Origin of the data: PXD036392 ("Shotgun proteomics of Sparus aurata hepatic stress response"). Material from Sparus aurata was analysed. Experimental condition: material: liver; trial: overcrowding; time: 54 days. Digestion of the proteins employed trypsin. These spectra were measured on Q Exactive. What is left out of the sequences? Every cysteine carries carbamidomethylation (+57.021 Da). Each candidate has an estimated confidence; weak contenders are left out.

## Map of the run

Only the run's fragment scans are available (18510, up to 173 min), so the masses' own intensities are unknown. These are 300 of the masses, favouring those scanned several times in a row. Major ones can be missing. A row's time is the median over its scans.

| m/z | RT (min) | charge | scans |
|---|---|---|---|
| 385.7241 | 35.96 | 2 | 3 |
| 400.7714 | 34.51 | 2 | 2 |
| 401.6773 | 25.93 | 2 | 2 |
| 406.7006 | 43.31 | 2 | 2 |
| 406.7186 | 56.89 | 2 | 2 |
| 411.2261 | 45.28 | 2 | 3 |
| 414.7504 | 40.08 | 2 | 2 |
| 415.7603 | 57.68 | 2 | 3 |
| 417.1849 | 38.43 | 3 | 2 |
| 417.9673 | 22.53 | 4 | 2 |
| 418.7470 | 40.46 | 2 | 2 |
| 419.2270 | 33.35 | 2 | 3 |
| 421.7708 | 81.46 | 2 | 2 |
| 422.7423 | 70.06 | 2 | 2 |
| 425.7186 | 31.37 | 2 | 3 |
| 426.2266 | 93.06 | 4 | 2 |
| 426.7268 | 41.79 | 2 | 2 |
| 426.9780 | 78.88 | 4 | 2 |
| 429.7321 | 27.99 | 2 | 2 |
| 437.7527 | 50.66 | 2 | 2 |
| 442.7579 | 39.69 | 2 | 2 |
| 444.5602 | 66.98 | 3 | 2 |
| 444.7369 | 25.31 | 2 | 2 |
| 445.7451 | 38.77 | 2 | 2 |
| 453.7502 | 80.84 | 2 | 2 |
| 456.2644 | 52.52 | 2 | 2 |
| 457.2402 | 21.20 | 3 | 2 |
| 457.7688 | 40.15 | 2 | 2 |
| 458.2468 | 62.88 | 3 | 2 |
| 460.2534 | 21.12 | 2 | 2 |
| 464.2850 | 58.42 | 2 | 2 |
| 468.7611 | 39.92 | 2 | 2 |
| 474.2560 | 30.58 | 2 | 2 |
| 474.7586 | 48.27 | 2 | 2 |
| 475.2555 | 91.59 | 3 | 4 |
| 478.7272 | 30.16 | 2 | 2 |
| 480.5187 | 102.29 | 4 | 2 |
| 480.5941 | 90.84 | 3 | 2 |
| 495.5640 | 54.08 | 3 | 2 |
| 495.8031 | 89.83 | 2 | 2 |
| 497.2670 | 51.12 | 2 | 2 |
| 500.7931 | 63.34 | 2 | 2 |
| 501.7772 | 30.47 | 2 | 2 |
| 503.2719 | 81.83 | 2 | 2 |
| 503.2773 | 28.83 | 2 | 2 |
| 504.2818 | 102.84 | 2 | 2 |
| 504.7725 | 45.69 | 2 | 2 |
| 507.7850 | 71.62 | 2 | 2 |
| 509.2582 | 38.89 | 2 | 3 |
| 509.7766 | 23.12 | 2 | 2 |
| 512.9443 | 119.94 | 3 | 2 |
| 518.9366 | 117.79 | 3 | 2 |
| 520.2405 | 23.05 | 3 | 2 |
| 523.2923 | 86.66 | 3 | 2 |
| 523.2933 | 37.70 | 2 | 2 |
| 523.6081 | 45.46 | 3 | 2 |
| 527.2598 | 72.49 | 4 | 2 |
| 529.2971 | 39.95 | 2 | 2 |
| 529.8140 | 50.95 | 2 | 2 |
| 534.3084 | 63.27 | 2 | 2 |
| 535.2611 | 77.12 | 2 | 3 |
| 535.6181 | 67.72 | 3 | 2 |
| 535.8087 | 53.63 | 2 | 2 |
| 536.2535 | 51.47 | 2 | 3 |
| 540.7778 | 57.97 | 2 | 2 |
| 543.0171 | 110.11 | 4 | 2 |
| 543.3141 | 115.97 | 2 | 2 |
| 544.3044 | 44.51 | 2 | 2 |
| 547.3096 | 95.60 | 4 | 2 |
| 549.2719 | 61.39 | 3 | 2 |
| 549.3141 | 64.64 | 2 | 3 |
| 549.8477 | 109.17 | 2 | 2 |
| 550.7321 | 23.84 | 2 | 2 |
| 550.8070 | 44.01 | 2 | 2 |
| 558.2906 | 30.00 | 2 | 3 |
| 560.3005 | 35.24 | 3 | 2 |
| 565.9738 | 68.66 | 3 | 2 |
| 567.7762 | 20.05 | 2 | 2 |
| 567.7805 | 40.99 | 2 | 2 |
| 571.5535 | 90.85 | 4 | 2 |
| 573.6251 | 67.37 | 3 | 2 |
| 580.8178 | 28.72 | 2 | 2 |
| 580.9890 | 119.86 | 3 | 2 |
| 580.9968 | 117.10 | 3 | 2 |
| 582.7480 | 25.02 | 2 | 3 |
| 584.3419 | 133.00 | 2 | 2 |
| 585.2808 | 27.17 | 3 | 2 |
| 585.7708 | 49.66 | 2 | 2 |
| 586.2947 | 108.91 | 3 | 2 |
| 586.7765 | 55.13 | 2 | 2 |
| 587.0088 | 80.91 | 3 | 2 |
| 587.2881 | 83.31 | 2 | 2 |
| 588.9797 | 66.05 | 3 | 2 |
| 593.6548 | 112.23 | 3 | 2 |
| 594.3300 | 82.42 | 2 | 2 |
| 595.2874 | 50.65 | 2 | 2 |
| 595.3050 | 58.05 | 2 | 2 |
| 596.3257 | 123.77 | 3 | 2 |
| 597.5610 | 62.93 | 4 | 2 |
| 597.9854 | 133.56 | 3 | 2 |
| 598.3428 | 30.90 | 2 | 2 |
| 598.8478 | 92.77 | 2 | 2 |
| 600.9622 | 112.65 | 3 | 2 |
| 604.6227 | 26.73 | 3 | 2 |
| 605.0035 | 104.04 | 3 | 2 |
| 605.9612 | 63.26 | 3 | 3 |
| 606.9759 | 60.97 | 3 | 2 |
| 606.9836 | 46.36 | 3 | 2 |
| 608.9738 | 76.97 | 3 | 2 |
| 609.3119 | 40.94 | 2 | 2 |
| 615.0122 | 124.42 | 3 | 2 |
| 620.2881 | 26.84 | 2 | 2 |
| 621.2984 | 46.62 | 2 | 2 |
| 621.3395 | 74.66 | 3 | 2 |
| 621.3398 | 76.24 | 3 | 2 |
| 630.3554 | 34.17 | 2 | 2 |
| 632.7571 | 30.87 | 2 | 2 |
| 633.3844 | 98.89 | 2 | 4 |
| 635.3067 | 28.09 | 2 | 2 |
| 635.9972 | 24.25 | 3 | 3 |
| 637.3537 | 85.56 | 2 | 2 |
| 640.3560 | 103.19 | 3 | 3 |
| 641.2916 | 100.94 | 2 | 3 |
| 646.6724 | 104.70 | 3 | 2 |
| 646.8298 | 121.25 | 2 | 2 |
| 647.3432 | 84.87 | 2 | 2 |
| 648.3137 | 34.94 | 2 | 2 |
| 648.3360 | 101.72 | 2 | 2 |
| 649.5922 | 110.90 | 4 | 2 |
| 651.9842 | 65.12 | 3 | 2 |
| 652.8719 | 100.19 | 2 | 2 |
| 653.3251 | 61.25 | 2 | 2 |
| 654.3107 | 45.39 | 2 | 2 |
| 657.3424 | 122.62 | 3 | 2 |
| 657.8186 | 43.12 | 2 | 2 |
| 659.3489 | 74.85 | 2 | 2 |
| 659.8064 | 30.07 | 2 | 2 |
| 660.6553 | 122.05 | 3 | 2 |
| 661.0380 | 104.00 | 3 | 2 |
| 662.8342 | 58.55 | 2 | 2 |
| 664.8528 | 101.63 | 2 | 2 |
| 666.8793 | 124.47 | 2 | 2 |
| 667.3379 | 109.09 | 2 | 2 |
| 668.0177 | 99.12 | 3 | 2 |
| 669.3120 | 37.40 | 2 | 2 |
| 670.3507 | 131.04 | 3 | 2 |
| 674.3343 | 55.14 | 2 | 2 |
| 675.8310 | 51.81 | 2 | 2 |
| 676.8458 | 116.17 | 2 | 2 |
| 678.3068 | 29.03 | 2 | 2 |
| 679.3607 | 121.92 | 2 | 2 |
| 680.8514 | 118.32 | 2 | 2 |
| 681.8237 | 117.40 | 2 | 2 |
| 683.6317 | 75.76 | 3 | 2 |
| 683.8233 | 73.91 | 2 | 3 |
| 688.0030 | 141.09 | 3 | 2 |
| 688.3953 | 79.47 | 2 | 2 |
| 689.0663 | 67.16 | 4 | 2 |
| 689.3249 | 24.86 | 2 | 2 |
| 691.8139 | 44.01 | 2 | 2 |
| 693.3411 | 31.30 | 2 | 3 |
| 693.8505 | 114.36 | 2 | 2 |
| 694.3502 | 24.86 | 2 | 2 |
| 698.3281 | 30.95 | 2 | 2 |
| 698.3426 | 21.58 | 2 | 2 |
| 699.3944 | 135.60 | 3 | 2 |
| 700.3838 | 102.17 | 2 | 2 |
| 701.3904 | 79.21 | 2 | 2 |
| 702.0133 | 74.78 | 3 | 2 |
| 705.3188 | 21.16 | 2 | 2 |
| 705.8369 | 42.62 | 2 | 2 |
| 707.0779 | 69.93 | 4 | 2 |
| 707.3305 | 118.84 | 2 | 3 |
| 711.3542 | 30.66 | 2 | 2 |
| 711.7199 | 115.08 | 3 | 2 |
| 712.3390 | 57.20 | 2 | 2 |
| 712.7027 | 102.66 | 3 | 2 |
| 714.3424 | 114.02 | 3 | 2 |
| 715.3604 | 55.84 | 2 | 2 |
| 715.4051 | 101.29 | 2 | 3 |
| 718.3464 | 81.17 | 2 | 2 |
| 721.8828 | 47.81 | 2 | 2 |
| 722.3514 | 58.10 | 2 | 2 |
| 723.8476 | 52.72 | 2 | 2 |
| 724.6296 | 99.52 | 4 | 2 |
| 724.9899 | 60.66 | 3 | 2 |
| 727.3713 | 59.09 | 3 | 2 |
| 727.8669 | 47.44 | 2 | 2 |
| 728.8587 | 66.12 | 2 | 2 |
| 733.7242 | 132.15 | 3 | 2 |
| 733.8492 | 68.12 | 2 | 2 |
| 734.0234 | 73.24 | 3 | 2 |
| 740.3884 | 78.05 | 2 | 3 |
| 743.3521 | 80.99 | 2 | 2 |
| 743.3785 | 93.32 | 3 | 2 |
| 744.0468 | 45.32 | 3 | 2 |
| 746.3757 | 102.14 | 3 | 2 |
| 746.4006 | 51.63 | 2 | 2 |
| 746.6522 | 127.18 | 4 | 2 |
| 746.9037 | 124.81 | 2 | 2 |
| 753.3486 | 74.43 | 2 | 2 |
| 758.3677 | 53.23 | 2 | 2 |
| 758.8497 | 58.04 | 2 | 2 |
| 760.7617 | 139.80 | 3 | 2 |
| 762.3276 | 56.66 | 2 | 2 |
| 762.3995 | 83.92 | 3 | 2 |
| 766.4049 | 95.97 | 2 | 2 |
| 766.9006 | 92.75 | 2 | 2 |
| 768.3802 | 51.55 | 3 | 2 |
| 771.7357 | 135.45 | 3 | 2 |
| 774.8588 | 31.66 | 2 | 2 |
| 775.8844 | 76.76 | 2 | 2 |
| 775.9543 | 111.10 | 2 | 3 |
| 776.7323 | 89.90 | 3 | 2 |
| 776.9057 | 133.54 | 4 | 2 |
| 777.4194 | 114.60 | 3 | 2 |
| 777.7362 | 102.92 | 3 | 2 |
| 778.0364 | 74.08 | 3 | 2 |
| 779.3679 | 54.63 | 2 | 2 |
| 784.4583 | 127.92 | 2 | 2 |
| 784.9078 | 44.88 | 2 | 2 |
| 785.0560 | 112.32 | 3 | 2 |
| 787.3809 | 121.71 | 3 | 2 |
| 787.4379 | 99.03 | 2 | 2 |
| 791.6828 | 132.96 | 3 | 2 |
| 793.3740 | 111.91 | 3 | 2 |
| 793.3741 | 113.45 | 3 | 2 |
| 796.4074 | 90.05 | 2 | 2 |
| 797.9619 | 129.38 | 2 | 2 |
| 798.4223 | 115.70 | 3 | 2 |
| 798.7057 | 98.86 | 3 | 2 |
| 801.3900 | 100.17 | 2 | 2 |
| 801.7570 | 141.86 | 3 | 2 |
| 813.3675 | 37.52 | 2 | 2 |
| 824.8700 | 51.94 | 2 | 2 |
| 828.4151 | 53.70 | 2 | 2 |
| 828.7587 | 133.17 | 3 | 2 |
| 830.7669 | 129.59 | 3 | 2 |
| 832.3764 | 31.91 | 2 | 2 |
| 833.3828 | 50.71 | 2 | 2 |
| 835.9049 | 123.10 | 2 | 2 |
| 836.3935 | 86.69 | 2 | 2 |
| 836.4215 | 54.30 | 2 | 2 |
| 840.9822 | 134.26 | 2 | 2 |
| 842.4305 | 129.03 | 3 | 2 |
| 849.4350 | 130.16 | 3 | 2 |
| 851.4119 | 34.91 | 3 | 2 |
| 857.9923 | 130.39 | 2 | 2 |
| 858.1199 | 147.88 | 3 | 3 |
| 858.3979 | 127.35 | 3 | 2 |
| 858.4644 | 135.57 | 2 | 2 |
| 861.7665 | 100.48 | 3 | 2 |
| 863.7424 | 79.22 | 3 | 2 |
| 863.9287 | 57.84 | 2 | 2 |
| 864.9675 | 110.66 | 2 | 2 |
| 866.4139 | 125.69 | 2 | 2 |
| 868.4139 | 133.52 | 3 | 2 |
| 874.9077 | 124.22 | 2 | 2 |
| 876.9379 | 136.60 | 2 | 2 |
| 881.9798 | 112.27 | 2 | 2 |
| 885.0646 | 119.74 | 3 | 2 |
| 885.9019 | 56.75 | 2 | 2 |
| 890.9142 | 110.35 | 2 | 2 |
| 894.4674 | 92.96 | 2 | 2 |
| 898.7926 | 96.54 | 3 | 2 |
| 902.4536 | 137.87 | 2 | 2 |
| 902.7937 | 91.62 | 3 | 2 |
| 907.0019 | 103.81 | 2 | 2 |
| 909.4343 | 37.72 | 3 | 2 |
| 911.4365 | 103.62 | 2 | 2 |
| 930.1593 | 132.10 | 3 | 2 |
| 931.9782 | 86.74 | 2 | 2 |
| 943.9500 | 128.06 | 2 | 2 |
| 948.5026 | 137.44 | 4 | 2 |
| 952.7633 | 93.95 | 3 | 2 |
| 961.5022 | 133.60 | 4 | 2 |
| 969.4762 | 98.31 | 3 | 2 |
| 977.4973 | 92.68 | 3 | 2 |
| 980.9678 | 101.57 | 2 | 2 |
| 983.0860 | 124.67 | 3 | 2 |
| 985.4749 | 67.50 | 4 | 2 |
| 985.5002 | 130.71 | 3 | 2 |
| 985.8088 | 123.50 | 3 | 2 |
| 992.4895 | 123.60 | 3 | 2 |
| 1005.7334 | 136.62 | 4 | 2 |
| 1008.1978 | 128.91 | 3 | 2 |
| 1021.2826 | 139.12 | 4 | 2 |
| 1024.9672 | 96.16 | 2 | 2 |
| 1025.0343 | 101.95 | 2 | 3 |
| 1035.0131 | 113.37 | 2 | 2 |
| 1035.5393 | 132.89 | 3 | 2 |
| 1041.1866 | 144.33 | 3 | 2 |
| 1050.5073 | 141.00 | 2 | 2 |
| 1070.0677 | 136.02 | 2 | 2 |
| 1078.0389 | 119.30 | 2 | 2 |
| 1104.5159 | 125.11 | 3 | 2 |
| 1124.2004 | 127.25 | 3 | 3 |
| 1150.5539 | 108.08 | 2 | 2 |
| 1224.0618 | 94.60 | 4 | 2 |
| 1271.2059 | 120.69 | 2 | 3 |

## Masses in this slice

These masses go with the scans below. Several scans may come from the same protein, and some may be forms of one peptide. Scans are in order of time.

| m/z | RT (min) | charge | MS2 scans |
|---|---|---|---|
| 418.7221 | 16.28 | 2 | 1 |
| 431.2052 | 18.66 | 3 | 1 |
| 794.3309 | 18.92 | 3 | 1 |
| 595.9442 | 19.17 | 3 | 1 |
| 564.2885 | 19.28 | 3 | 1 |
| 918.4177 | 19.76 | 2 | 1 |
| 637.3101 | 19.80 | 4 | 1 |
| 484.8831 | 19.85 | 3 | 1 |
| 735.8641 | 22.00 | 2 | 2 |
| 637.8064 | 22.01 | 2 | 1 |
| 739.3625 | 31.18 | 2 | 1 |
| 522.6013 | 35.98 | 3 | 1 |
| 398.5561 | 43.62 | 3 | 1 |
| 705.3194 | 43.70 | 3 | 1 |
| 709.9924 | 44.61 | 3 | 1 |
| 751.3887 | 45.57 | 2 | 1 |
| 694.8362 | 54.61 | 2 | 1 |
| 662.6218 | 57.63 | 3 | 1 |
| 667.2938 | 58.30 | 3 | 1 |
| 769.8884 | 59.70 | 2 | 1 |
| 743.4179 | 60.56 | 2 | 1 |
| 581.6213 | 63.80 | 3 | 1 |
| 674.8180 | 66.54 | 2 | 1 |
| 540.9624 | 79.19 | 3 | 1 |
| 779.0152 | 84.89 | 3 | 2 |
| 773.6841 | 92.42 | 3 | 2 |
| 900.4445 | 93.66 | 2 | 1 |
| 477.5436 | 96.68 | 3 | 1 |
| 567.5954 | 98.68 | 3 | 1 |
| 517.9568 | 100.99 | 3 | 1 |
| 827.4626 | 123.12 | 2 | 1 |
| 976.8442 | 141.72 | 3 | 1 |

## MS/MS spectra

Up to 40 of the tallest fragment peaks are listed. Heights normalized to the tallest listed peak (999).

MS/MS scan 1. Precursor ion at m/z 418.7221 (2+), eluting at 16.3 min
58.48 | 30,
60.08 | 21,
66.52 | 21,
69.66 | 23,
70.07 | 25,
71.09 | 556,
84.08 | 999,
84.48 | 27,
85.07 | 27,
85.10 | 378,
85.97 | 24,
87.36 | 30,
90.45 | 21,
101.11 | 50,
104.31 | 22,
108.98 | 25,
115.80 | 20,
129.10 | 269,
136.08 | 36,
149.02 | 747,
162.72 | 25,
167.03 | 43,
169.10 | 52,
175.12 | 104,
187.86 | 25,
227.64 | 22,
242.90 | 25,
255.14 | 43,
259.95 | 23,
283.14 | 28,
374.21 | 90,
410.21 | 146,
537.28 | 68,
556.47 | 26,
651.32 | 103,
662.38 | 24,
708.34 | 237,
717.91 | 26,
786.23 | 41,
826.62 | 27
Explained peaks:
175.12 → y1
374.21 → y3
537.28 → y4
651.32 → y5
708.34 → y6
169.10 → b2-NH3
283.14 → b3-NH3
101.11 → a1
410.21 → p-NH3^2
84.08 → imm K-NH3
136.08 → imm Y
Interpretation: KGNYAQR, 99%
From: Histone H2A (A0A671TSD9)

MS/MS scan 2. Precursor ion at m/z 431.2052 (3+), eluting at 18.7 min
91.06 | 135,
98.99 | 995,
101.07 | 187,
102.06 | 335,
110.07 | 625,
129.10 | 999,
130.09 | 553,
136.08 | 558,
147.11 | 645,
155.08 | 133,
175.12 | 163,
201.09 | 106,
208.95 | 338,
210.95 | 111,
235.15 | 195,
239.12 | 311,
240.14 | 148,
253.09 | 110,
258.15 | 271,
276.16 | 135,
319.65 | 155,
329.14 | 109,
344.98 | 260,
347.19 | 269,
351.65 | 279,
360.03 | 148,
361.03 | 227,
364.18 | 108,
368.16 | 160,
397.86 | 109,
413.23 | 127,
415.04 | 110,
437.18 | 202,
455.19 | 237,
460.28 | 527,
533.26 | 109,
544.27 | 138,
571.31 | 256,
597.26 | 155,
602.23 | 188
Explained peaks:
147.11 → y1
276.16 → y2
347.19 → y3
460.28 → y4
239.12 → b2
368.16 → b3
455.19 → b4
602.23 → b5
129.10 → y1-H2O
130.09 → y1-NH3
258.15 → y2-H2O
571.31 → y5-NH3
437.18 → b4-H2O
201.09 → AE internal
101.07 → imm Q
102.06 → imm E
110.07 → imm H
Interpretation: THESM[Oxidation]TQLAEK via the M+1 peak, 99%
From: Cytochrome P450, family 2, subfamily P, polypeptide 6 (LOC115591593, A0A671V956)

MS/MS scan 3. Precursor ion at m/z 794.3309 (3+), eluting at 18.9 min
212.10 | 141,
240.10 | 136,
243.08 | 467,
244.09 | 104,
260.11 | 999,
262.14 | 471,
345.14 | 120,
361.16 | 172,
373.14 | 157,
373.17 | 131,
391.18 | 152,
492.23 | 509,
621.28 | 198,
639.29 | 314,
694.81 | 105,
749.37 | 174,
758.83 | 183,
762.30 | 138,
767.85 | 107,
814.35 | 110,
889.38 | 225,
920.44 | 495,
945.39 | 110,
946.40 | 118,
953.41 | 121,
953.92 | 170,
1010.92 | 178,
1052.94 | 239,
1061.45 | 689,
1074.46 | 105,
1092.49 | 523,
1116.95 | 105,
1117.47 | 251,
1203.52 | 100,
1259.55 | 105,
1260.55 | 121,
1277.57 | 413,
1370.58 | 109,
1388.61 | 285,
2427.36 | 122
Explained peaks:
262.14 → y2
391.18 → y3
492.23 → y4
621.28 → y5
749.37 → y6
920.44 → y8
1092.49 → y10
1277.57 → y12
639.29 → y12^2
889.38 → y16^2
953.41 → y17^2
1010.92 → y18^2
1061.45 → y19^2
260.11 → b2
361.16 → b3
945.39 → b17^2
373.17 → y3-H2O
1203.52 → y11-NH3
1259.55 → y12-H2O
1260.55 → y12-NH3
1388.61 → y13-NH3
694.81 → y13-NH3^2
758.83 → y14-NH3^2
1052.94 → y19-NH3^2
243.08 → b2-NH3
244.09 → DQ internal
345.14 → QTD internal
373.14 → QDE internal
953.92 → y17^2 iso1
Interpretation: MQTDQDEQQGQGDGNKETEDK, 99%
From: Heat shock protein 4b (HSPA4, A0A671WZW0)

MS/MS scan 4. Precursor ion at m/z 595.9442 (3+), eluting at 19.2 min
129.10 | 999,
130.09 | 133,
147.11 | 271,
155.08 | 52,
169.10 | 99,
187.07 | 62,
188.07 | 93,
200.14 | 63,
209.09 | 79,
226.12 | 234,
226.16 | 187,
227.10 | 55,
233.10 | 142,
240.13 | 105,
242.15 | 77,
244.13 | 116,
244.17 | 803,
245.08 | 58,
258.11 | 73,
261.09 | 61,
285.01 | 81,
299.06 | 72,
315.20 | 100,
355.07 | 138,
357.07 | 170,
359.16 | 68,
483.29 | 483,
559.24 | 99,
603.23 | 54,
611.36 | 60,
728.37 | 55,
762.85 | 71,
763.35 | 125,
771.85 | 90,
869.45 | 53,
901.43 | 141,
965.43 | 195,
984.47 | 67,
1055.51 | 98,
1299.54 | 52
Explained peaks:
147.11 → y1
244.17 → y2
315.20 → y3
483.29 → y5
242.15 → y5^2
611.36 → y6
869.45 → y8
984.47 → y9
1055.51 → y10
771.85 → y14^2
244.13 → b2
359.16 → b3
603.23 → b5
129.10 → y1-H2O
130.09 → y1-NH3
226.16 → y2-H2O
762.85 → y14-H2O^2
763.35 → y14-NH3^2
226.12 → b2-H2O
227.10 → b2-NH3
169.10 → PA internal
187.07 → AD internal
200.14 → KA internal
240.13 → PAA internal
245.08 → DE internal
258.11 → EQ internal
Interpretation: DKDEDKADEEQPAAPK, 99%
From: Mono-ADP ribosylhydrolase 2 (macrod2, A0A671YPJ0)

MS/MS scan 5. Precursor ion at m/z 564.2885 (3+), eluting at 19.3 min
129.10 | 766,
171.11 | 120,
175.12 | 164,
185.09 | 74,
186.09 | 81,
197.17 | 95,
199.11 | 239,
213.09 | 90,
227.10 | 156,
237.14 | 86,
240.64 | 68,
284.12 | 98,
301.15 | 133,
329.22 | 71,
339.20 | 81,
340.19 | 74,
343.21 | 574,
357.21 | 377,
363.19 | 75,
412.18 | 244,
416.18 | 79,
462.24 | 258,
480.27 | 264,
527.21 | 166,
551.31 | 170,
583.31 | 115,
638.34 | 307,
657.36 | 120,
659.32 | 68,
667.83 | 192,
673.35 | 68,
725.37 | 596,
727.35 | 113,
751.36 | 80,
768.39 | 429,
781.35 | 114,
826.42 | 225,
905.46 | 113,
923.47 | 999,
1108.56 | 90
Explained peaks:
175.12 → y1
343.21 → y3
480.27 → y4
240.64 → y4^2
551.31 → y5
638.34 → y6
725.37 → y7
363.19 → y7^2
826.42 → y8
923.47 → y9
462.24 → y9^2
1108.56 → y11
667.83 → y13^2
357.21 → b3
583.31 → b5
768.39 → b7
905.46 → y9-H2O
659.32 → y13-NH3^2
339.20 → b3-H2O
340.19 → b3-NH3
751.36 → b7-NH3
329.22 → a3
171.11 → PT-CO internal
185.09 → DP-CO internal
186.09 → GQ internal
199.11 → PT internal
213.09 → DP internal
227.10 → PE internal
284.12 → PEG internal
412.18 → PEGQ internal
Interpretation: KIDPEGQPTSSAHPAR, 99%
From: H/ACA ribonucleoprotein complex subunit 3 (NOP10, A0A671W3M4)

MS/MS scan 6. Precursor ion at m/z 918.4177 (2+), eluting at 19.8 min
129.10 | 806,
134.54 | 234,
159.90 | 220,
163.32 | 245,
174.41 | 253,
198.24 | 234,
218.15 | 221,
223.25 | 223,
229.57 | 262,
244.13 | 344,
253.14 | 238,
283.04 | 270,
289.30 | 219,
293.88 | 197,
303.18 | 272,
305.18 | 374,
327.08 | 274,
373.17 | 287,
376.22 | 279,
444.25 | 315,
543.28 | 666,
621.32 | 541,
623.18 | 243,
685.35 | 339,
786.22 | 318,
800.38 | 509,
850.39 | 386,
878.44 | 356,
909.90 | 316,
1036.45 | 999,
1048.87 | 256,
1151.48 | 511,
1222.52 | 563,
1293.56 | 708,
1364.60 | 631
Explained peaks:
218.15 → y2
305.18 → y3
376.22 → y4
621.32 → y7
850.39 → y9
1036.45 → y11
1151.48 → y12
1222.52 → y13
1293.56 → y14
1364.60 → y15
244.13 → b2
373.17 → b3
543.28 → b5
685.35 → b7
800.38 → b8
129.10 → y1-H2O
909.90 → p-NH3^2
Interpretation: KDEVAAADGENDTGSASAK, 99%
From: DNA-(apurinic or apyrimidinic site) endonuclease (APEX1, A0A671VI81)

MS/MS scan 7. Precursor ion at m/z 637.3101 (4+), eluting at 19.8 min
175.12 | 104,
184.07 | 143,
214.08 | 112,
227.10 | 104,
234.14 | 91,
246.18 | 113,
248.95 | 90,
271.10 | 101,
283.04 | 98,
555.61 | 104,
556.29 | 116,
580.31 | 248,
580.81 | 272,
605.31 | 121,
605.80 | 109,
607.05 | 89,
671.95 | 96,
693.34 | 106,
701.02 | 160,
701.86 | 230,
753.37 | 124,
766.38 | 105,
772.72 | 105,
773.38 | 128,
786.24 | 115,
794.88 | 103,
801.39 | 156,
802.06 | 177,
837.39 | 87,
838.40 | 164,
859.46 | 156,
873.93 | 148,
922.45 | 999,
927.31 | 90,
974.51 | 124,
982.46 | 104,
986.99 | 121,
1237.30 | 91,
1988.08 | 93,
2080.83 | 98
Explained peaks:
175.12 → y1
859.46 → y8
580.31 → y11^2
701.86 → y13^2
766.38 → y14^2
794.88 → y15^2
838.40 → y16^2
873.93 → y17^2
922.45 → y18^2
753.37 → y23^3
801.39 → y25^3
693.34 → y13-NH3^2
214.08 → b3-H2O
271.10 → b4-H2O
580.81 → y11^2 iso1
Interpretation: GSSGGTGAKPASGEQDSGRPATSTLNR, 90%
From: Eukaryotic translation initiation factor 4 gamma, 1a (EIF4G1, A0A671UT41)

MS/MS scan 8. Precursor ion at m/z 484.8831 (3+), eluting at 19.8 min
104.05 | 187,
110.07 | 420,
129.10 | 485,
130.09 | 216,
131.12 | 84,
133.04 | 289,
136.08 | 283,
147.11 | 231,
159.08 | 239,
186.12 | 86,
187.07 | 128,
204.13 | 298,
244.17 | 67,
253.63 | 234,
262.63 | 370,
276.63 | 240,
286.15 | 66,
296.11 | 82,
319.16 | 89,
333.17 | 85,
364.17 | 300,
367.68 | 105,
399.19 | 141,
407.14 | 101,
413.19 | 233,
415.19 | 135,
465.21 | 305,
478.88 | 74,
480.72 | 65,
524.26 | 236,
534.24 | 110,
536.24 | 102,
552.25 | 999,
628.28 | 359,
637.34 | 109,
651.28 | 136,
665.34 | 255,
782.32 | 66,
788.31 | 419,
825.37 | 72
Explained peaks:
147.11 → y1
204.13 → y2
364.17 → y3
465.21 → y4
628.28 → y5
788.31 → y6
286.15 → b2
415.19 → b3
552.25 → b4
276.63 → b4^2
665.34 → b5
333.17 → b5^2
825.37 → b6
413.19 → b6^2
129.10 → y1-H2O
130.09 → y1-NH3
186.12 → y2-H2O
534.24 → b4-H2O
536.24 → b8-H2O^2
524.26 → a4
637.34 → a5
478.88 → p-H2O^3
110.07 → imm H
133.04 → imm C(cam)
136.08 → imm Y
Interpretation: EREHLCYTCGK, 99%
From: CCHC-type zinc finger, nucleic acid binding protein a (ZCCHC13, A0A671VZK3)

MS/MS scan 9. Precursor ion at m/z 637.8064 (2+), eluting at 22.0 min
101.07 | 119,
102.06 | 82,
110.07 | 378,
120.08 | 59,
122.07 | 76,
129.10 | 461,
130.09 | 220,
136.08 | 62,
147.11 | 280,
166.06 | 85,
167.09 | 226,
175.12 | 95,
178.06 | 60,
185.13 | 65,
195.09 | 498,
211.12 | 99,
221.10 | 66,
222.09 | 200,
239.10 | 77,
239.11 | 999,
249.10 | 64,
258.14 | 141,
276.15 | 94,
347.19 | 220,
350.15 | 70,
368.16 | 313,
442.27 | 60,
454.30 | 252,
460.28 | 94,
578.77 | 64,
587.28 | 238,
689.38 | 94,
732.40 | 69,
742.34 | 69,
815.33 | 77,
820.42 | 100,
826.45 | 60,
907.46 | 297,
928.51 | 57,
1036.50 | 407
Explained peaks:
147.11 → y1
276.15 → y2
347.19 → y3
460.28 → y4
689.38 → y6
820.42 → y7
907.46 → y8
1036.50 → y9
587.28 → y10^2
239.11 → b2
368.16 → b3
815.33 → b7
129.10 → y1-H2O
130.09 → y1-NH3
258.14 → y2-H2O
442.27 → y4-H2O
578.77 → y10-NH3^2
221.10 → b2-H2O
350.15 → b3-H2O
211.12 → a2
185.13 → LA internal
101.07 → imm Q
102.06 → imm E
110.07 → imm H
Interpretation: THESMTQLAEK, 99%
From: Cytochrome P450, family 2, subfamily P, polypeptide 6 (LOC115591593, A0A671V956)

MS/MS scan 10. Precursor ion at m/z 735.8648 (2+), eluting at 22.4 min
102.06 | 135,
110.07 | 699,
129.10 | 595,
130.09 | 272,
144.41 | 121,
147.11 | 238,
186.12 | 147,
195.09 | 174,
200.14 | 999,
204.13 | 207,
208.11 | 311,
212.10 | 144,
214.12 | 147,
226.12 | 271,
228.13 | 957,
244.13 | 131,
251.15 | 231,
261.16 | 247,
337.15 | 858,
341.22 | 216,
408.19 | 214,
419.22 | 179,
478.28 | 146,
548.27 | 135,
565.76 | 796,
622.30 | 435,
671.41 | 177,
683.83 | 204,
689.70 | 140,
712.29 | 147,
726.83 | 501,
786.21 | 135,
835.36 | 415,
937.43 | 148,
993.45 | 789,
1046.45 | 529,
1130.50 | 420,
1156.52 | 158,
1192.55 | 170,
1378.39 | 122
Explained peaks:
147.11 → y1
261.16 → y2
419.22 → y4
548.27 → y5
993.45 → y10
1130.50 → y11
565.76 → y11^2
622.30 → y12^2
228.13 → b2
341.22 → b3
478.28 → b4
129.10 → y1-H2O
130.09 → y1-NH3
244.13 → y2-NH3
1192.55 → b12-H2O
200.14 → a2
195.09 → HG internal
251.15 → IH internal
102.06 → imm E
110.07 → imm H
Interpretation: NIIHGSDSVESANK, 99%
From: Nucleoside diphosphate kinase (LOC115571334, A0A671VSM6)

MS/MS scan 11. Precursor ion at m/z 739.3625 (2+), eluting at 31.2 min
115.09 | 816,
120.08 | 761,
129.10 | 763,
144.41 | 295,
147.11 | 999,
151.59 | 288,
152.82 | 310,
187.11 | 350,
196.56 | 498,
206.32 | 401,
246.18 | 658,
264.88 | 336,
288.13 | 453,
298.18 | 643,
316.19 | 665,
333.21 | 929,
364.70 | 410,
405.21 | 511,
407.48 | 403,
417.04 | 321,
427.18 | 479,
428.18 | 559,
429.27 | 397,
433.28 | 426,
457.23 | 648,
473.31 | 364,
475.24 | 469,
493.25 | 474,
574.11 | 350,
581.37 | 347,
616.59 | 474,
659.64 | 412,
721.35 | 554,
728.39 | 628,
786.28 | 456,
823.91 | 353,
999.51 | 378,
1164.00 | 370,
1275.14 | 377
Explained peaks: no assignments
Interpretation: unassigned

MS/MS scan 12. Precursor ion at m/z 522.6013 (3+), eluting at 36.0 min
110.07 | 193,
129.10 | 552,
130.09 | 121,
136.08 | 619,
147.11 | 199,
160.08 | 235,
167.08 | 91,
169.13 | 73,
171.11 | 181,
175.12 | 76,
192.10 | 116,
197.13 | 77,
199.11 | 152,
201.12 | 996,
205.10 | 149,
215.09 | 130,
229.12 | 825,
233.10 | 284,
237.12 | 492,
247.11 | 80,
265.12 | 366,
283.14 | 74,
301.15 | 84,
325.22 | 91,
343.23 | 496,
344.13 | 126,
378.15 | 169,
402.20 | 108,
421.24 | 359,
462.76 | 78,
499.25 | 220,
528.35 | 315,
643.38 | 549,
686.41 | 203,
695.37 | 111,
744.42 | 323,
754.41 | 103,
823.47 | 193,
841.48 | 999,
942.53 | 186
Explained peaks:
147.11 → y1
343.23 → y3
528.35 → y5
643.38 → y6
744.42 → y7
841.48 → y8
421.24 → y8^2
942.53 → y9
229.12 → b2
129.10 → y1-H2O
130.09 → y1-NH3
325.22 → y3-H2O
823.47 → y8-H2O
462.76 → y9-H2O^2
201.12 → a2
169.13 → PV-CO internal
171.11 → TP-CO internal
197.13 → PV internal
199.11 → TP internal
205.10 → MT-CO internal
215.09 → MT-H2O internal
233.10 → MT internal
237.12 → TY-CO internal
247.11 → TY-H2O internal
265.12 → TY internal
301.15 → N[Deamidated]GK internal
402.20 → TN[Deamidated]GK internal
499.25 → PTN[Deamidated]GK internal
136.08 → imm Y
Interpretation: VEMTYTPTN[Deamidated]GKPVK, 99%
From: Isocitrate dehydrogenase [NADP] (IDH1, A0A671YFF8)

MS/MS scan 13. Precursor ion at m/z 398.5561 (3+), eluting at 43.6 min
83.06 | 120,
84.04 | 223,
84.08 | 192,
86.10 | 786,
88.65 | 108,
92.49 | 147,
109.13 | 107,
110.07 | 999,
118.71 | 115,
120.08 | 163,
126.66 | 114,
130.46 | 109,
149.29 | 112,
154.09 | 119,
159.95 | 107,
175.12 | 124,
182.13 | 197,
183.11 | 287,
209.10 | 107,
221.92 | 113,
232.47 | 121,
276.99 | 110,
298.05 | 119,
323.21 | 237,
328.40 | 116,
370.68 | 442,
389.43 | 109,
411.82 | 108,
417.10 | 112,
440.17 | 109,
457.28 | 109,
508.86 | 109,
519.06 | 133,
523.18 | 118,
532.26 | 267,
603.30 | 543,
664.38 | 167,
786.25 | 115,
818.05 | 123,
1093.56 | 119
Explained peaks:
175.12 → y1
532.26 → y4
603.30 → y5
370.68 → y6^2
323.21 → b3-H2O
209.10 → HA internal
84.04 → imm Q-NH3
86.10 → imm L/I
110.07 → imm H
Interpretation: QVIIHAGWNR, 90%
From: pancreatic elastase (CELA1, A0A671UH98)

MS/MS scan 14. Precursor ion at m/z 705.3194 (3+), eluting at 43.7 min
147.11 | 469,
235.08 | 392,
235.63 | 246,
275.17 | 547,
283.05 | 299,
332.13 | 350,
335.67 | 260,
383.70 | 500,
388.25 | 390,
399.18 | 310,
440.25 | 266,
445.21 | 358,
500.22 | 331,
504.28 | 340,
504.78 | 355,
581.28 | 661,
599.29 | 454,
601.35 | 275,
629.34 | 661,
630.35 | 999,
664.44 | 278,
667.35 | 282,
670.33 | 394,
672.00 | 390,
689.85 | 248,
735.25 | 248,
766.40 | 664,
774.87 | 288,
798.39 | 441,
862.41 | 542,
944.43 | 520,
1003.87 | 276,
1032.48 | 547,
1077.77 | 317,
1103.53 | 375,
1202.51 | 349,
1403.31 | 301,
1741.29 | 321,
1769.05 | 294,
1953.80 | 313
Explained peaks:
147.11 → y1
944.43 → y7
1202.51 → y9
399.18 → b3
500.22 → b4
599.29 → b5
670.33 → b6
335.67 → b6^2
798.39 → b7
235.08 → b2-NH3
581.28 → b5-H2O
Interpretation: NHFTVAQNEEFDEDYKK, 99%
From: Sulfotransferase (LOC115584909, A0A671VM62)

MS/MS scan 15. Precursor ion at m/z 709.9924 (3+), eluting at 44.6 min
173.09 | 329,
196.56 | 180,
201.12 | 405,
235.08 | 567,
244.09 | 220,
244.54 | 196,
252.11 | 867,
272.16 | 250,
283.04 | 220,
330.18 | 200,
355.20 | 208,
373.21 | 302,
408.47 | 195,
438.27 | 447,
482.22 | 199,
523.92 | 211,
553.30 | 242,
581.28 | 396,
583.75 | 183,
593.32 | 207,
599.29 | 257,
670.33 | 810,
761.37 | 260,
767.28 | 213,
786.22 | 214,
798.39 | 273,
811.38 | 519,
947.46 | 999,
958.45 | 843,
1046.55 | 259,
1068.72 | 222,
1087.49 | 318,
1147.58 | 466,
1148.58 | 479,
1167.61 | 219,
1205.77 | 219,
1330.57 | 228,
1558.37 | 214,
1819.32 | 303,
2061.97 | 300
Explained peaks:
438.27 → y3
553.30 → y4
811.38 → y6
958.45 → y7
1087.49 → y8
1330.57 → y10
252.11 → b2
599.29 → b5
670.33 → b6
798.39 → b7
235.08 → b2-NH3
482.22 → b4-H2O
581.28 → b5-H2O
201.12 → TV internal
244.09 → NE internal
272.16 → TVA internal
Interpretation: NHFTVAQNEEFEEDYKK, 99%
From: a variant or close relative of Sulfotransferase (LOC115584909, A0A671VM62)

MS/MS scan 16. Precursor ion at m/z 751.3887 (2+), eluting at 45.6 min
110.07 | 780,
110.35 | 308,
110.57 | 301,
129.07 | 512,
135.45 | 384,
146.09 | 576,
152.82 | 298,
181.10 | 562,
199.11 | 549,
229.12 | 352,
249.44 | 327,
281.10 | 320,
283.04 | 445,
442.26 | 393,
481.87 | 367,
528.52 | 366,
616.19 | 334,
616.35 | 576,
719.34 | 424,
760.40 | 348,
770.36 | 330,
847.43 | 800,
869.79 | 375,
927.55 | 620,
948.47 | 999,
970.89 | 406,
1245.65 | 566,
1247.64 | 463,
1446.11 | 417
Explained peaks:
616.35 → y6
760.40 → y8
847.43 → y9
948.47 → y10
1245.65 → y13
129.07 → b2
Interpretation: AGQPTVTSGSPMAAVK, 90%
From: Dynein light intermediate chain (DYNC1LI2, A0A671TMC1)

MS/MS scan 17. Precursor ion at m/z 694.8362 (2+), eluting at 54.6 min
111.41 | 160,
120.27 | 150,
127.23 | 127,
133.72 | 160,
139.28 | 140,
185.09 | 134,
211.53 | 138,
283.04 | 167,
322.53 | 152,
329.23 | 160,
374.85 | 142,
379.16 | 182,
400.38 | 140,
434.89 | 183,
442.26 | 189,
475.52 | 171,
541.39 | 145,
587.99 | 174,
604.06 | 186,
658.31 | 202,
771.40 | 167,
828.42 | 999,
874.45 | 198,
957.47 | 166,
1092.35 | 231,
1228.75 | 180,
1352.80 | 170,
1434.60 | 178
Explained peaks:
442.26 → b4
828.42 → b7
Interpretation: EAKIEEQEEQR, 60%
From: a variant or close relative of Eukaryotic translation initiation factor 4 gamma, 1a (EIF4G1, A0A671UT41), if the peptide is right

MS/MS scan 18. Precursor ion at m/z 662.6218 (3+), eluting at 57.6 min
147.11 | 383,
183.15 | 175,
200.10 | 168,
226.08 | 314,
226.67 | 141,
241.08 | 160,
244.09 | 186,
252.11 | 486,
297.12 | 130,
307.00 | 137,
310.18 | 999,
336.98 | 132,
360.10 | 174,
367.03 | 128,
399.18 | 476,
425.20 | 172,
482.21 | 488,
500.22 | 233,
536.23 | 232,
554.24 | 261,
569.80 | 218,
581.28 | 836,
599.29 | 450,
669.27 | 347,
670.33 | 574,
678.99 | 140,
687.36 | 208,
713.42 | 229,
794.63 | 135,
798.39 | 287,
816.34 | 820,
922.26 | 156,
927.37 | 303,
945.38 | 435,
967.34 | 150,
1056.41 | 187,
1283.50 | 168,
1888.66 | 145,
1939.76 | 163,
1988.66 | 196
Relative to scan 14, the neutral mass is about 128.09 Da lighter. The peaks in common include scan 14's b3, b4, b5, b6, b7 and y1. Shifted by that mass: that scan's y7 to 816.34 (y6 here).
Explained peaks:
147.11 → y1
310.18 → y2
425.20 → y3
554.24 → y4
669.27 → y5
816.34 → y6
945.38 → y7
252.11 → b2
399.18 → b3
500.22 → b4
599.29 → b5
670.33 → b6
798.39 → b7
536.23 → y4-H2O
927.37 → y7-H2O
1056.41 → y8-H2O
482.21 → b4-H2O
581.28 → b5-H2O
200.10 → AQ internal
226.08 → NE-H2O internal
244.09 → NE internal
360.10 → DED internal
Interpretation: NHFTVAQNEEFDEDYK, 99%
From: Sulfotransferase (LOC115584909, A0A671VM62)

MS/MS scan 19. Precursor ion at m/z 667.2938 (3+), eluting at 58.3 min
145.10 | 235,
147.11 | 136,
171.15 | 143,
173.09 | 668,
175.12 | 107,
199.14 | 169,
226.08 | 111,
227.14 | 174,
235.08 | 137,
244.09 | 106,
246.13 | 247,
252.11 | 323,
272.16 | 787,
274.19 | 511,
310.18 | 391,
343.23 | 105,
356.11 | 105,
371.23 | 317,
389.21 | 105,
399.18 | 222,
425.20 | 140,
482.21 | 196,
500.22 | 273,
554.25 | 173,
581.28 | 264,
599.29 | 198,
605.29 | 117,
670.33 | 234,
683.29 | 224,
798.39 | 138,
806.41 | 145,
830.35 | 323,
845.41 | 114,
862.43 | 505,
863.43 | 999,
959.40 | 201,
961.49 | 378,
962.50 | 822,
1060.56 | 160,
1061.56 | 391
Against scan 15, this peptide measures about 128.10 Da lighter. The peaks in common include that scan's b2, b5, b6 and b7. Moved by the same mass: that scan's y3 to 310.18 (y2 here), y4 to 425.20 (y3 here), y6 to 683.29 (y5 here), y7 to 830.35 (y6 here), y8 to 959.40 (y7 here).
Explained peaks:
147.11 → y1
310.18 → y2
425.20 → y3
554.25 → y4
683.29 → y5
830.35 → y6
959.40 → y7
252.11 → b2
399.18 → b3
500.22 → b4
599.29 → b5
670.33 → b6
798.39 → b7
235.08 → b2-NH3
482.21 → b4-H2O
581.28 → b5-H2O
Interpretation: NHFTVAQNEEFEEDYK, 99%
From: a variant or close relative of Sulfotransferase (LOC115584909, A0A671VM62)
Probably mixed in: TAVVVGTVTDDVR (2+), giving b2 173.09, y1 175.12, b3 272.16, y2 274.19, b4 371.23, y3 389.21, y5 605.29, y8 862.43, y9 961.49, y10 1060.56

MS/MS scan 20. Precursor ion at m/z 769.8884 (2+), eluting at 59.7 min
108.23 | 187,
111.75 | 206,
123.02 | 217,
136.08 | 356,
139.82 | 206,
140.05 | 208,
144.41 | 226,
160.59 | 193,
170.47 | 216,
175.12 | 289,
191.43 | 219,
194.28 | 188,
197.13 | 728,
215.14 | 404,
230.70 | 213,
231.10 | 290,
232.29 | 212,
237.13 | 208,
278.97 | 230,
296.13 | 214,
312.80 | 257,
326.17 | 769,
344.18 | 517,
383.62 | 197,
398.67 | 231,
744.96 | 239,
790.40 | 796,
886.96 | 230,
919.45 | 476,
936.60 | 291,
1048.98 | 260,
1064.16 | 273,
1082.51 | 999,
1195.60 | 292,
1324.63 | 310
Explained peaks:
175.12 → y1
790.40 → y7
919.45 → y8
1082.51 → y9
1195.60 → y10
1324.63 → y11
215.14 → b2
344.18 → b3
197.13 → b2-H2O
326.17 → b3-H2O
231.10 → TE internal
136.08 → imm Y
Interpretation: ITEIYEGTSEIQR, 99%
From: Short-chain specific acyl-CoA dehydrogenase, mitochondrial (ACADS, A0A671XPE7)

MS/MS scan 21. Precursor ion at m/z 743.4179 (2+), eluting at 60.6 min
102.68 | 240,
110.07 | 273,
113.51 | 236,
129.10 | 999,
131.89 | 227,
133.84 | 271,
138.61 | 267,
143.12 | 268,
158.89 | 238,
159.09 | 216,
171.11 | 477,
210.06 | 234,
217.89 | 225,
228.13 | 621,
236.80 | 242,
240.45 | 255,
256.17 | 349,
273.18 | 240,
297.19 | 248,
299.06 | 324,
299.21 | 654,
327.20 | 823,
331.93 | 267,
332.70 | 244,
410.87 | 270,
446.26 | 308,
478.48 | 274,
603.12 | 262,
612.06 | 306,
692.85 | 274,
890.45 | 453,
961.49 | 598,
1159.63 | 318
Explained peaks:
446.26 → y4
890.45 → y9
961.49 → y10
1159.63 → y12
171.11 → b2
228.13 → b3
327.20 → b4
129.10 → y1-H2O
299.21 → y3-H2O
143.12 → a2
256.17 → VGV internal
Interpretation: AVGVVVATAGNTEIGK, 90%
From: Calcium-transporting ATPase (ATP2A2, A0A671UQP5)

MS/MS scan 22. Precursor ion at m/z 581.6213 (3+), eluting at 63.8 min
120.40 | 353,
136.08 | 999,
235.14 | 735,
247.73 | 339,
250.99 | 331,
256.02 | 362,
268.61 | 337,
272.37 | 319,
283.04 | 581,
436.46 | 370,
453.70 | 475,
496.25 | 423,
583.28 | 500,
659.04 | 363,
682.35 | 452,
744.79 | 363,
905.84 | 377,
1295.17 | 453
Explained peaks:
496.25 → y4
583.28 → y5
682.35 → y6
235.14 → a2
136.08 → imm Y
Interpretation: VYWENGAQIVSPHDK, 60%
From: Phosphoglucomutase 2 (PGM2, A0A671TY70), if the peptide is right

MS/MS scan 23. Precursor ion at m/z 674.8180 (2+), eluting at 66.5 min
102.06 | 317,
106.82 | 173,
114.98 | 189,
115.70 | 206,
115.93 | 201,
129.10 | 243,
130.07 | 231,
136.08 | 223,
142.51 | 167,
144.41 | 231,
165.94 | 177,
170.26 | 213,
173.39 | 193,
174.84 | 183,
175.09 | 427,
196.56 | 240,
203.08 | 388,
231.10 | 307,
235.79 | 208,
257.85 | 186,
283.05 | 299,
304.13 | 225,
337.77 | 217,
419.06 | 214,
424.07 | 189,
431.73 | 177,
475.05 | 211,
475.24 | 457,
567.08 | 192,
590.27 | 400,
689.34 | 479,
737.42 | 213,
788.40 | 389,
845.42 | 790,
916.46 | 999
Explained peaks:
475.24 → y3
590.27 → y4
689.34 → y5
788.40 → y6
845.42 → y7
916.46 → y8
203.08 → b2
304.13 → b3
175.09 → a2
231.10 → TE internal
102.06 → imm E
Interpretation: MATEAGVVDNWR, 99%
From: Low molecular weight phosphotyrosine protein phosphatase (ACP1, A0A671XJT3)

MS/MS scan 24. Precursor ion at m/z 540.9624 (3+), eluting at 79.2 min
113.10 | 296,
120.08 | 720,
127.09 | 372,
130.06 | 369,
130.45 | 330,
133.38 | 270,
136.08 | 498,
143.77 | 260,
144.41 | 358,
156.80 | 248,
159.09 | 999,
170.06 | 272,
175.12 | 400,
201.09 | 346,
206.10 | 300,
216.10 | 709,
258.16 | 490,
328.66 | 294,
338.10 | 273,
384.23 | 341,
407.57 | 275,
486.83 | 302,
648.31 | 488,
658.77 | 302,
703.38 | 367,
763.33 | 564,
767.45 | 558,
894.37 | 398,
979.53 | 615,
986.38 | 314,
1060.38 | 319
Explained peaks:
175.12 → y1
767.45 → y6
384.23 → y6^2
979.53 → y8
703.38 → y12^2
216.10 → b2
Interpretation: SQLAELPDTHQLLR, 75%
From: Short-chain specific acyl-CoA dehydrogenase, mitochondrial (ACADS, A0A671XPE7), if the peptide is right

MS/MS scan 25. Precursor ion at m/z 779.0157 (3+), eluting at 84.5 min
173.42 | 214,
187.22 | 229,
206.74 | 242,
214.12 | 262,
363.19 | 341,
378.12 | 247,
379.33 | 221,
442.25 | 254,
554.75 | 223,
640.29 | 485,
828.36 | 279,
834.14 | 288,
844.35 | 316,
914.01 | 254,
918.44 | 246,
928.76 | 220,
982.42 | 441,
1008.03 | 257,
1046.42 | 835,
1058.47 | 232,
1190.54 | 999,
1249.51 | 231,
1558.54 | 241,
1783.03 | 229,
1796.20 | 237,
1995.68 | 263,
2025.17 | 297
Explained peaks:
363.19 → y3
640.29 → y5
828.36 → y7
1046.42 → y9
918.44 → b7
1190.54 → b11
982.42 → y9-CH4SO
214.12 → GGV internal
Interpretation: YVIHEFEGTGGVAM[Oxidation]GMYNTDK, 55%; YVIHEFEGTGGVAMGM[Oxidation]YNTDK, 35%
Positional isomers that this scan does not fully resolve.
From: Isocitrate dehydrogenase [NADP] (IDH1, A0A671YFF8)

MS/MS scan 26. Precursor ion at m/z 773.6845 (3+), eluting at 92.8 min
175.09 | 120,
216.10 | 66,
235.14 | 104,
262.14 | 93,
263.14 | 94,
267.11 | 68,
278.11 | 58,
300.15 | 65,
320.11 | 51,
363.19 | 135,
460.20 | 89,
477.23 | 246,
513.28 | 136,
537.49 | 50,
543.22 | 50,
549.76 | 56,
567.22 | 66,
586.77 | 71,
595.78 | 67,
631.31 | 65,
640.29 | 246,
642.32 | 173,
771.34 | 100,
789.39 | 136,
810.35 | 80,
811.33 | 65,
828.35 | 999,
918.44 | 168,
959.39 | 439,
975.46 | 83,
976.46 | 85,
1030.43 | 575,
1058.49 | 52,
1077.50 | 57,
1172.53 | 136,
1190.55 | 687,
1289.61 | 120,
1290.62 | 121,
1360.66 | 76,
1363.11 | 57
Explained peaks:
262.14 → y2
363.19 → y3
477.23 → y4
640.29 → y5
771.34 → y6
828.35 → y7
959.39 → y8
1030.43 → y9
263.14 → b2
513.28 → b4
642.32 → b5
789.39 → b6
918.44 → b7
975.46 → b8
1190.55 → b11
595.78 → b11^2
1289.61 → b12
1360.66 → b13
460.20 → y4-NH3
810.35 → y7-H2O
811.33 → y7-NH3
1058.49 → b9-H2O
1172.53 → b11-H2O
586.77 → b11-H2O^2
235.14 → a2
216.10 → NT internal
267.11 → HE internal
278.11 → YN internal
320.11 → MGM internal
543.22 → HEFE internal
976.46 → b8 iso1
1290.62 → b12 iso1
Interpretation: YVIHEFEGTGGVAMGMYNTDK, 99%
From: Isocitrate dehydrogenase [NADP] (IDH1, A0A671YFF8)

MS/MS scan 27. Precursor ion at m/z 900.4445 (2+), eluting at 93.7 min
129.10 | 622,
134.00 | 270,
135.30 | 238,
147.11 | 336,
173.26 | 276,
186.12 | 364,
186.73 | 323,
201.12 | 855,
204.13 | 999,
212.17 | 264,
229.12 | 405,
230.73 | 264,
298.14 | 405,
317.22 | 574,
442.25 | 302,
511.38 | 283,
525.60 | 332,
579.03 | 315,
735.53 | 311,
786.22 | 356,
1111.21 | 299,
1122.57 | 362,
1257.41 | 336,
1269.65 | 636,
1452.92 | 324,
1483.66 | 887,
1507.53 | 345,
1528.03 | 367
Explained peaks:
147.11 → y1
204.13 → y2
317.22 → y3
1122.57 → y9
1269.65 → y10
229.12 → b2
1483.66 → b12
129.10 → y1-H2O
186.12 → y2-H2O
298.14 → b3-H2O
201.12 → a2
Interpretation: DLSSQFYLREEDLGK, 90%
From: E1 ubiquitin-activating enzyme (uba1, A0A671UQN0)

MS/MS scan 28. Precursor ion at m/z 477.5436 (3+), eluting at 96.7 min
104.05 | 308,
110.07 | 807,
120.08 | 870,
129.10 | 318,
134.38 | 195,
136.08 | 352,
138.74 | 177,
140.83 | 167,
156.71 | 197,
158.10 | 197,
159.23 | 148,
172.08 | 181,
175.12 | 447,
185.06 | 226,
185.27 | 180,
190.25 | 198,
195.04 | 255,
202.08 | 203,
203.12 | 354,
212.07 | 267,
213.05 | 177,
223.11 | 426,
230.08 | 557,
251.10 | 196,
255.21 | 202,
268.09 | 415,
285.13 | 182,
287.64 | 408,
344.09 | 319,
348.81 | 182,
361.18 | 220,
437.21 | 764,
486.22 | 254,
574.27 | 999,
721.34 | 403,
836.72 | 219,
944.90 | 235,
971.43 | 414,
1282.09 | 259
Explained peaks:
175.12 → y1
437.21 → y3
574.27 → y4
287.64 → y4^2
721.34 → y5
361.18 → y5^2
971.43 → y7
486.22 → y7^2
230.08 → b2
212.07 → b2-H2O
213.05 → b2-NH3
344.09 → b3-NH3
202.08 → a2
223.11 → SY-CO internal
251.10 → SY internal
285.13 → FH internal
104.05 → imm M
110.07 → imm H
120.08 → imm F
136.08 → imm Y
Interpretation: DNMVSYFHFDR, 99%
From: Sulfotransferase (LOC115584909, A0A671VM62)

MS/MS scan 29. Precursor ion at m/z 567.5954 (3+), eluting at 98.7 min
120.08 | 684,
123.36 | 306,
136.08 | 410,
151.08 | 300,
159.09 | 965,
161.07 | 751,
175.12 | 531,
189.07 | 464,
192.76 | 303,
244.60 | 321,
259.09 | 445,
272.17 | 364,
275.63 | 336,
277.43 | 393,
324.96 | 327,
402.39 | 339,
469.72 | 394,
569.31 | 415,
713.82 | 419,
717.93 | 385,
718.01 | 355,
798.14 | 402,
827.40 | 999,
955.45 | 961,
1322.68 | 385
Explained peaks:
175.12 → y1
569.31 → y5
827.40 → y7
955.45 → y8
189.07 → b2
469.72 → y8-NH3^2
161.07 → a2
259.09 → EE internal
159.09 → imm W
Interpretation: GMEEWIQEESGHLR, 90%
From: Cytochrome P450, family 2, subfamily Y, polypeptide 3 (LOC115575969, A0A671WT51)

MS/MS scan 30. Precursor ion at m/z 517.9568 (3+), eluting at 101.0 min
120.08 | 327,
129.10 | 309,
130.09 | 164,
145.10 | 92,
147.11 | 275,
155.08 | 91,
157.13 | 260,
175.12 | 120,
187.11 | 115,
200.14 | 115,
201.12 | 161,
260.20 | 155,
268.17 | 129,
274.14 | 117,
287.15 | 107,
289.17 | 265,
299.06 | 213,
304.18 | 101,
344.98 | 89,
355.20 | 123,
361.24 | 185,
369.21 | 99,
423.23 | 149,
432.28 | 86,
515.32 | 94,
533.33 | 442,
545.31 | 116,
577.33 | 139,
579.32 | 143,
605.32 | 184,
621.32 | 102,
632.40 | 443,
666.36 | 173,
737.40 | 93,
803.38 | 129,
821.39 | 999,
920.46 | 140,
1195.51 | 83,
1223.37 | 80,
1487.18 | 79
Explained peaks:
147.11 → y1
260.20 → y2
361.24 → y3
432.28 → y4
533.33 → y5
632.40 → y6
304.18 → b2
605.32 → b5
821.39 → b7
920.46 → b8
129.10 → y1-H2O
130.09 → y1-NH3
515.32 → y5-H2O
287.15 → b2-NH3
803.38 → b7-H2O
577.33 → a5
155.08 → GP internal
201.12 → VT internal
274.14 → TAT internal
120.08 → imm F
Interpretation: FRGPFTDVVTATLK, 99%
From: VAMP associated protein B and C (VAPB, A0A671VWK3)

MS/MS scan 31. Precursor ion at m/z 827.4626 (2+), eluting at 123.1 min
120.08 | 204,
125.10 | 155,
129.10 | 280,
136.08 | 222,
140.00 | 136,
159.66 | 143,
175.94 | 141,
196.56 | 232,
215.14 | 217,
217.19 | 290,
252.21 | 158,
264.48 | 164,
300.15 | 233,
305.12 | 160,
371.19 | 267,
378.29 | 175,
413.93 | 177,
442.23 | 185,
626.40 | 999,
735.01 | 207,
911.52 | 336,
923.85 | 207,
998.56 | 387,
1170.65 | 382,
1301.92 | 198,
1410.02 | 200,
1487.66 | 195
Explained peaks:
626.40 → y5
911.52 → y8
998.56 → y9
1170.65 → y11
371.19 → b4
300.15 → LGE internal
Interpretation: ALGELATSGLDPLQIR, 90%
From: Isoleucine--tRNA ligase, mitochondrial (IARS2, A0A671VXN5)

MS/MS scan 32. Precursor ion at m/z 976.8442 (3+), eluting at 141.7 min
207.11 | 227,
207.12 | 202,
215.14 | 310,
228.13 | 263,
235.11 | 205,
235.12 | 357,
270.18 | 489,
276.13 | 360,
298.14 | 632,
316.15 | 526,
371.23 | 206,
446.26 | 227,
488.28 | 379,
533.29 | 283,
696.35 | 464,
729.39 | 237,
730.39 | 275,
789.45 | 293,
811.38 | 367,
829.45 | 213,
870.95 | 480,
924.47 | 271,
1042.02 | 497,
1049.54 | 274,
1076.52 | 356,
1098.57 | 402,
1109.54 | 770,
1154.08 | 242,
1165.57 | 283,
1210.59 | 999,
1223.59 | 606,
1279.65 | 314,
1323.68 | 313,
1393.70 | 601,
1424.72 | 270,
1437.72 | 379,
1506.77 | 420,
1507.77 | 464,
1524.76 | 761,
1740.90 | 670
Explained peaks:
488.28 → y4
789.45 → y7
1076.52 → y10
1223.59 → y11
1393.70 → y13
1506.77 → y14
1740.90 → y16
870.95 → y16^2
1042.02 → y19^2
1098.57 → y20^2
1279.65 → y23^2
270.18 → b3
371.23 → b4
1154.08 → y21-NH3^2
1507.77 → y14 iso1
Interpretation: GVLTSFQINVEPHLGLFGDDTTVNNIK, 90%
From: Vitelline membrane outer layer 1 homolog (VMO1, A0A671WFK5)

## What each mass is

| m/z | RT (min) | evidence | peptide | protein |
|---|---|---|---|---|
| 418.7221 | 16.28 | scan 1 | KGNYAQR | Histone H2A (A0A671TSD9) |
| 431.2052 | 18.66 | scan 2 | THESM[Oxidation]TQLAEK via the M+1 peak | Cytochrome P450, family 2, subfamily P, polypeptide 6 (A0A671V956) |
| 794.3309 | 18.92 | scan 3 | MQTDQDEQQGQGDGNKETEDK | HSPA4 |
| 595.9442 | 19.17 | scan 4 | DKDEDKADEEQPAAPK | macrod2 |
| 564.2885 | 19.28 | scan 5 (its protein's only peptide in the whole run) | KIDPEGQPTSSAHPAR | NOP10 (rests on one peptide) |
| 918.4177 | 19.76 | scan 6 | KDEVAAADGENDTGSASAK | APEX1 |
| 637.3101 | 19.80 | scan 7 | GSSGGTGAKPASGEQDSGRPATSTLNR | EIF4G1 |
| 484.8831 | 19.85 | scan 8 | EREHLCYTCGK | ZCCHC13 |
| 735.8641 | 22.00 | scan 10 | NIIHGSDSVESANK | Nucleoside diphosphate kinase (A0A671VSM6) |
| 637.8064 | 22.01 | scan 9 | THESMTQLAEK | Cytochrome P450, family 2, subfamily P, polypeptide 6 (A0A671V956) |
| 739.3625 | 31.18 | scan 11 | unknown | - |
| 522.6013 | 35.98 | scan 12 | VEMTYTPTN[Deamidated]GKPVK | IDH1 |
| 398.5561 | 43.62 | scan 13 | QVIIHAGWNR | CELA1 |
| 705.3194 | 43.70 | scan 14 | NHFTVAQNEEFDEDYKK | Sulfotransferase (A0A671VM62) |
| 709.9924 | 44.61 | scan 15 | NHFTVAQNEEFEEDYKK | a variant or close relative of Sulfotransferase (A0A671VM62) |
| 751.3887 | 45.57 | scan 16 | AGQPTVTSGSPMAAVK | DYNC1LI2 |
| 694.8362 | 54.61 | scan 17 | EAKIEEQEEQR (uncertain) | a variant or close relative of EIF4G1, if the peptide is right |
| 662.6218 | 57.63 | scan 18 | NHFTVAQNEEFDEDYK | Sulfotransferase (A0A671VM62) |
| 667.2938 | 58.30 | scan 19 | NHFTVAQNEEFEEDYK | a variant or close relative of Sulfotransferase (A0A671VM62) |
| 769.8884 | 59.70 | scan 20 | ITEIYEGTSEIQR | ACADS |
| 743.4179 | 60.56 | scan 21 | AVGVVVATAGNTEIGK | ATP2A2 |
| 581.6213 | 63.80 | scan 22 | VYWENGAQIVSPHDK (uncertain) | PGM2, if the peptide is right |
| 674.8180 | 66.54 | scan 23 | MATEAGVVDNWR | ACP1 |
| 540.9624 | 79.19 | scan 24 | SQLAELPDTHQLLR (uncertain) | ACADS, if the peptide is right |
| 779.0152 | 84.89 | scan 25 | YVIHEFEGTGGVAM[Oxidation]GMYNTDK (site uncertain) | IDH1 |
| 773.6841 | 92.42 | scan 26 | YVIHEFEGTGGVAMGMYNTDK | IDH1 |
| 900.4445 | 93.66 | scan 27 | DLSSQFYLREEDLGK | uba1 |
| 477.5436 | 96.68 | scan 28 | DNMVSYFHFDR | Sulfotransferase (A0A671VM62) |
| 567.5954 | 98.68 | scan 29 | GMEEWIQEESGHLR | Cytochrome P450, family 2, subfamily Y, polypeptide 3 (A0A671WT51) |
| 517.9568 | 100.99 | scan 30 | FRGPFTDVVTATLK | VAPB |
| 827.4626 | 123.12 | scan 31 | ALGELATSGLDPLQIR | IARS2 |
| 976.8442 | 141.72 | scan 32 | GVLTSFQINVEPHLGLFGDDTTVNNIK | VMO1 |

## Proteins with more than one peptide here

- Scans 12, 25 and 26: 2 peptides of Isocitrate dehydrogenase [NADP] (IDH1, A0A671YFF8). These scans cover residues 158-192 of its 420 residues.
- Scans 14, 15, 18, 19 and 28: 5 peptides of Sulfotransferase (LOC115584909, A0A671VM62) or of its close relatives.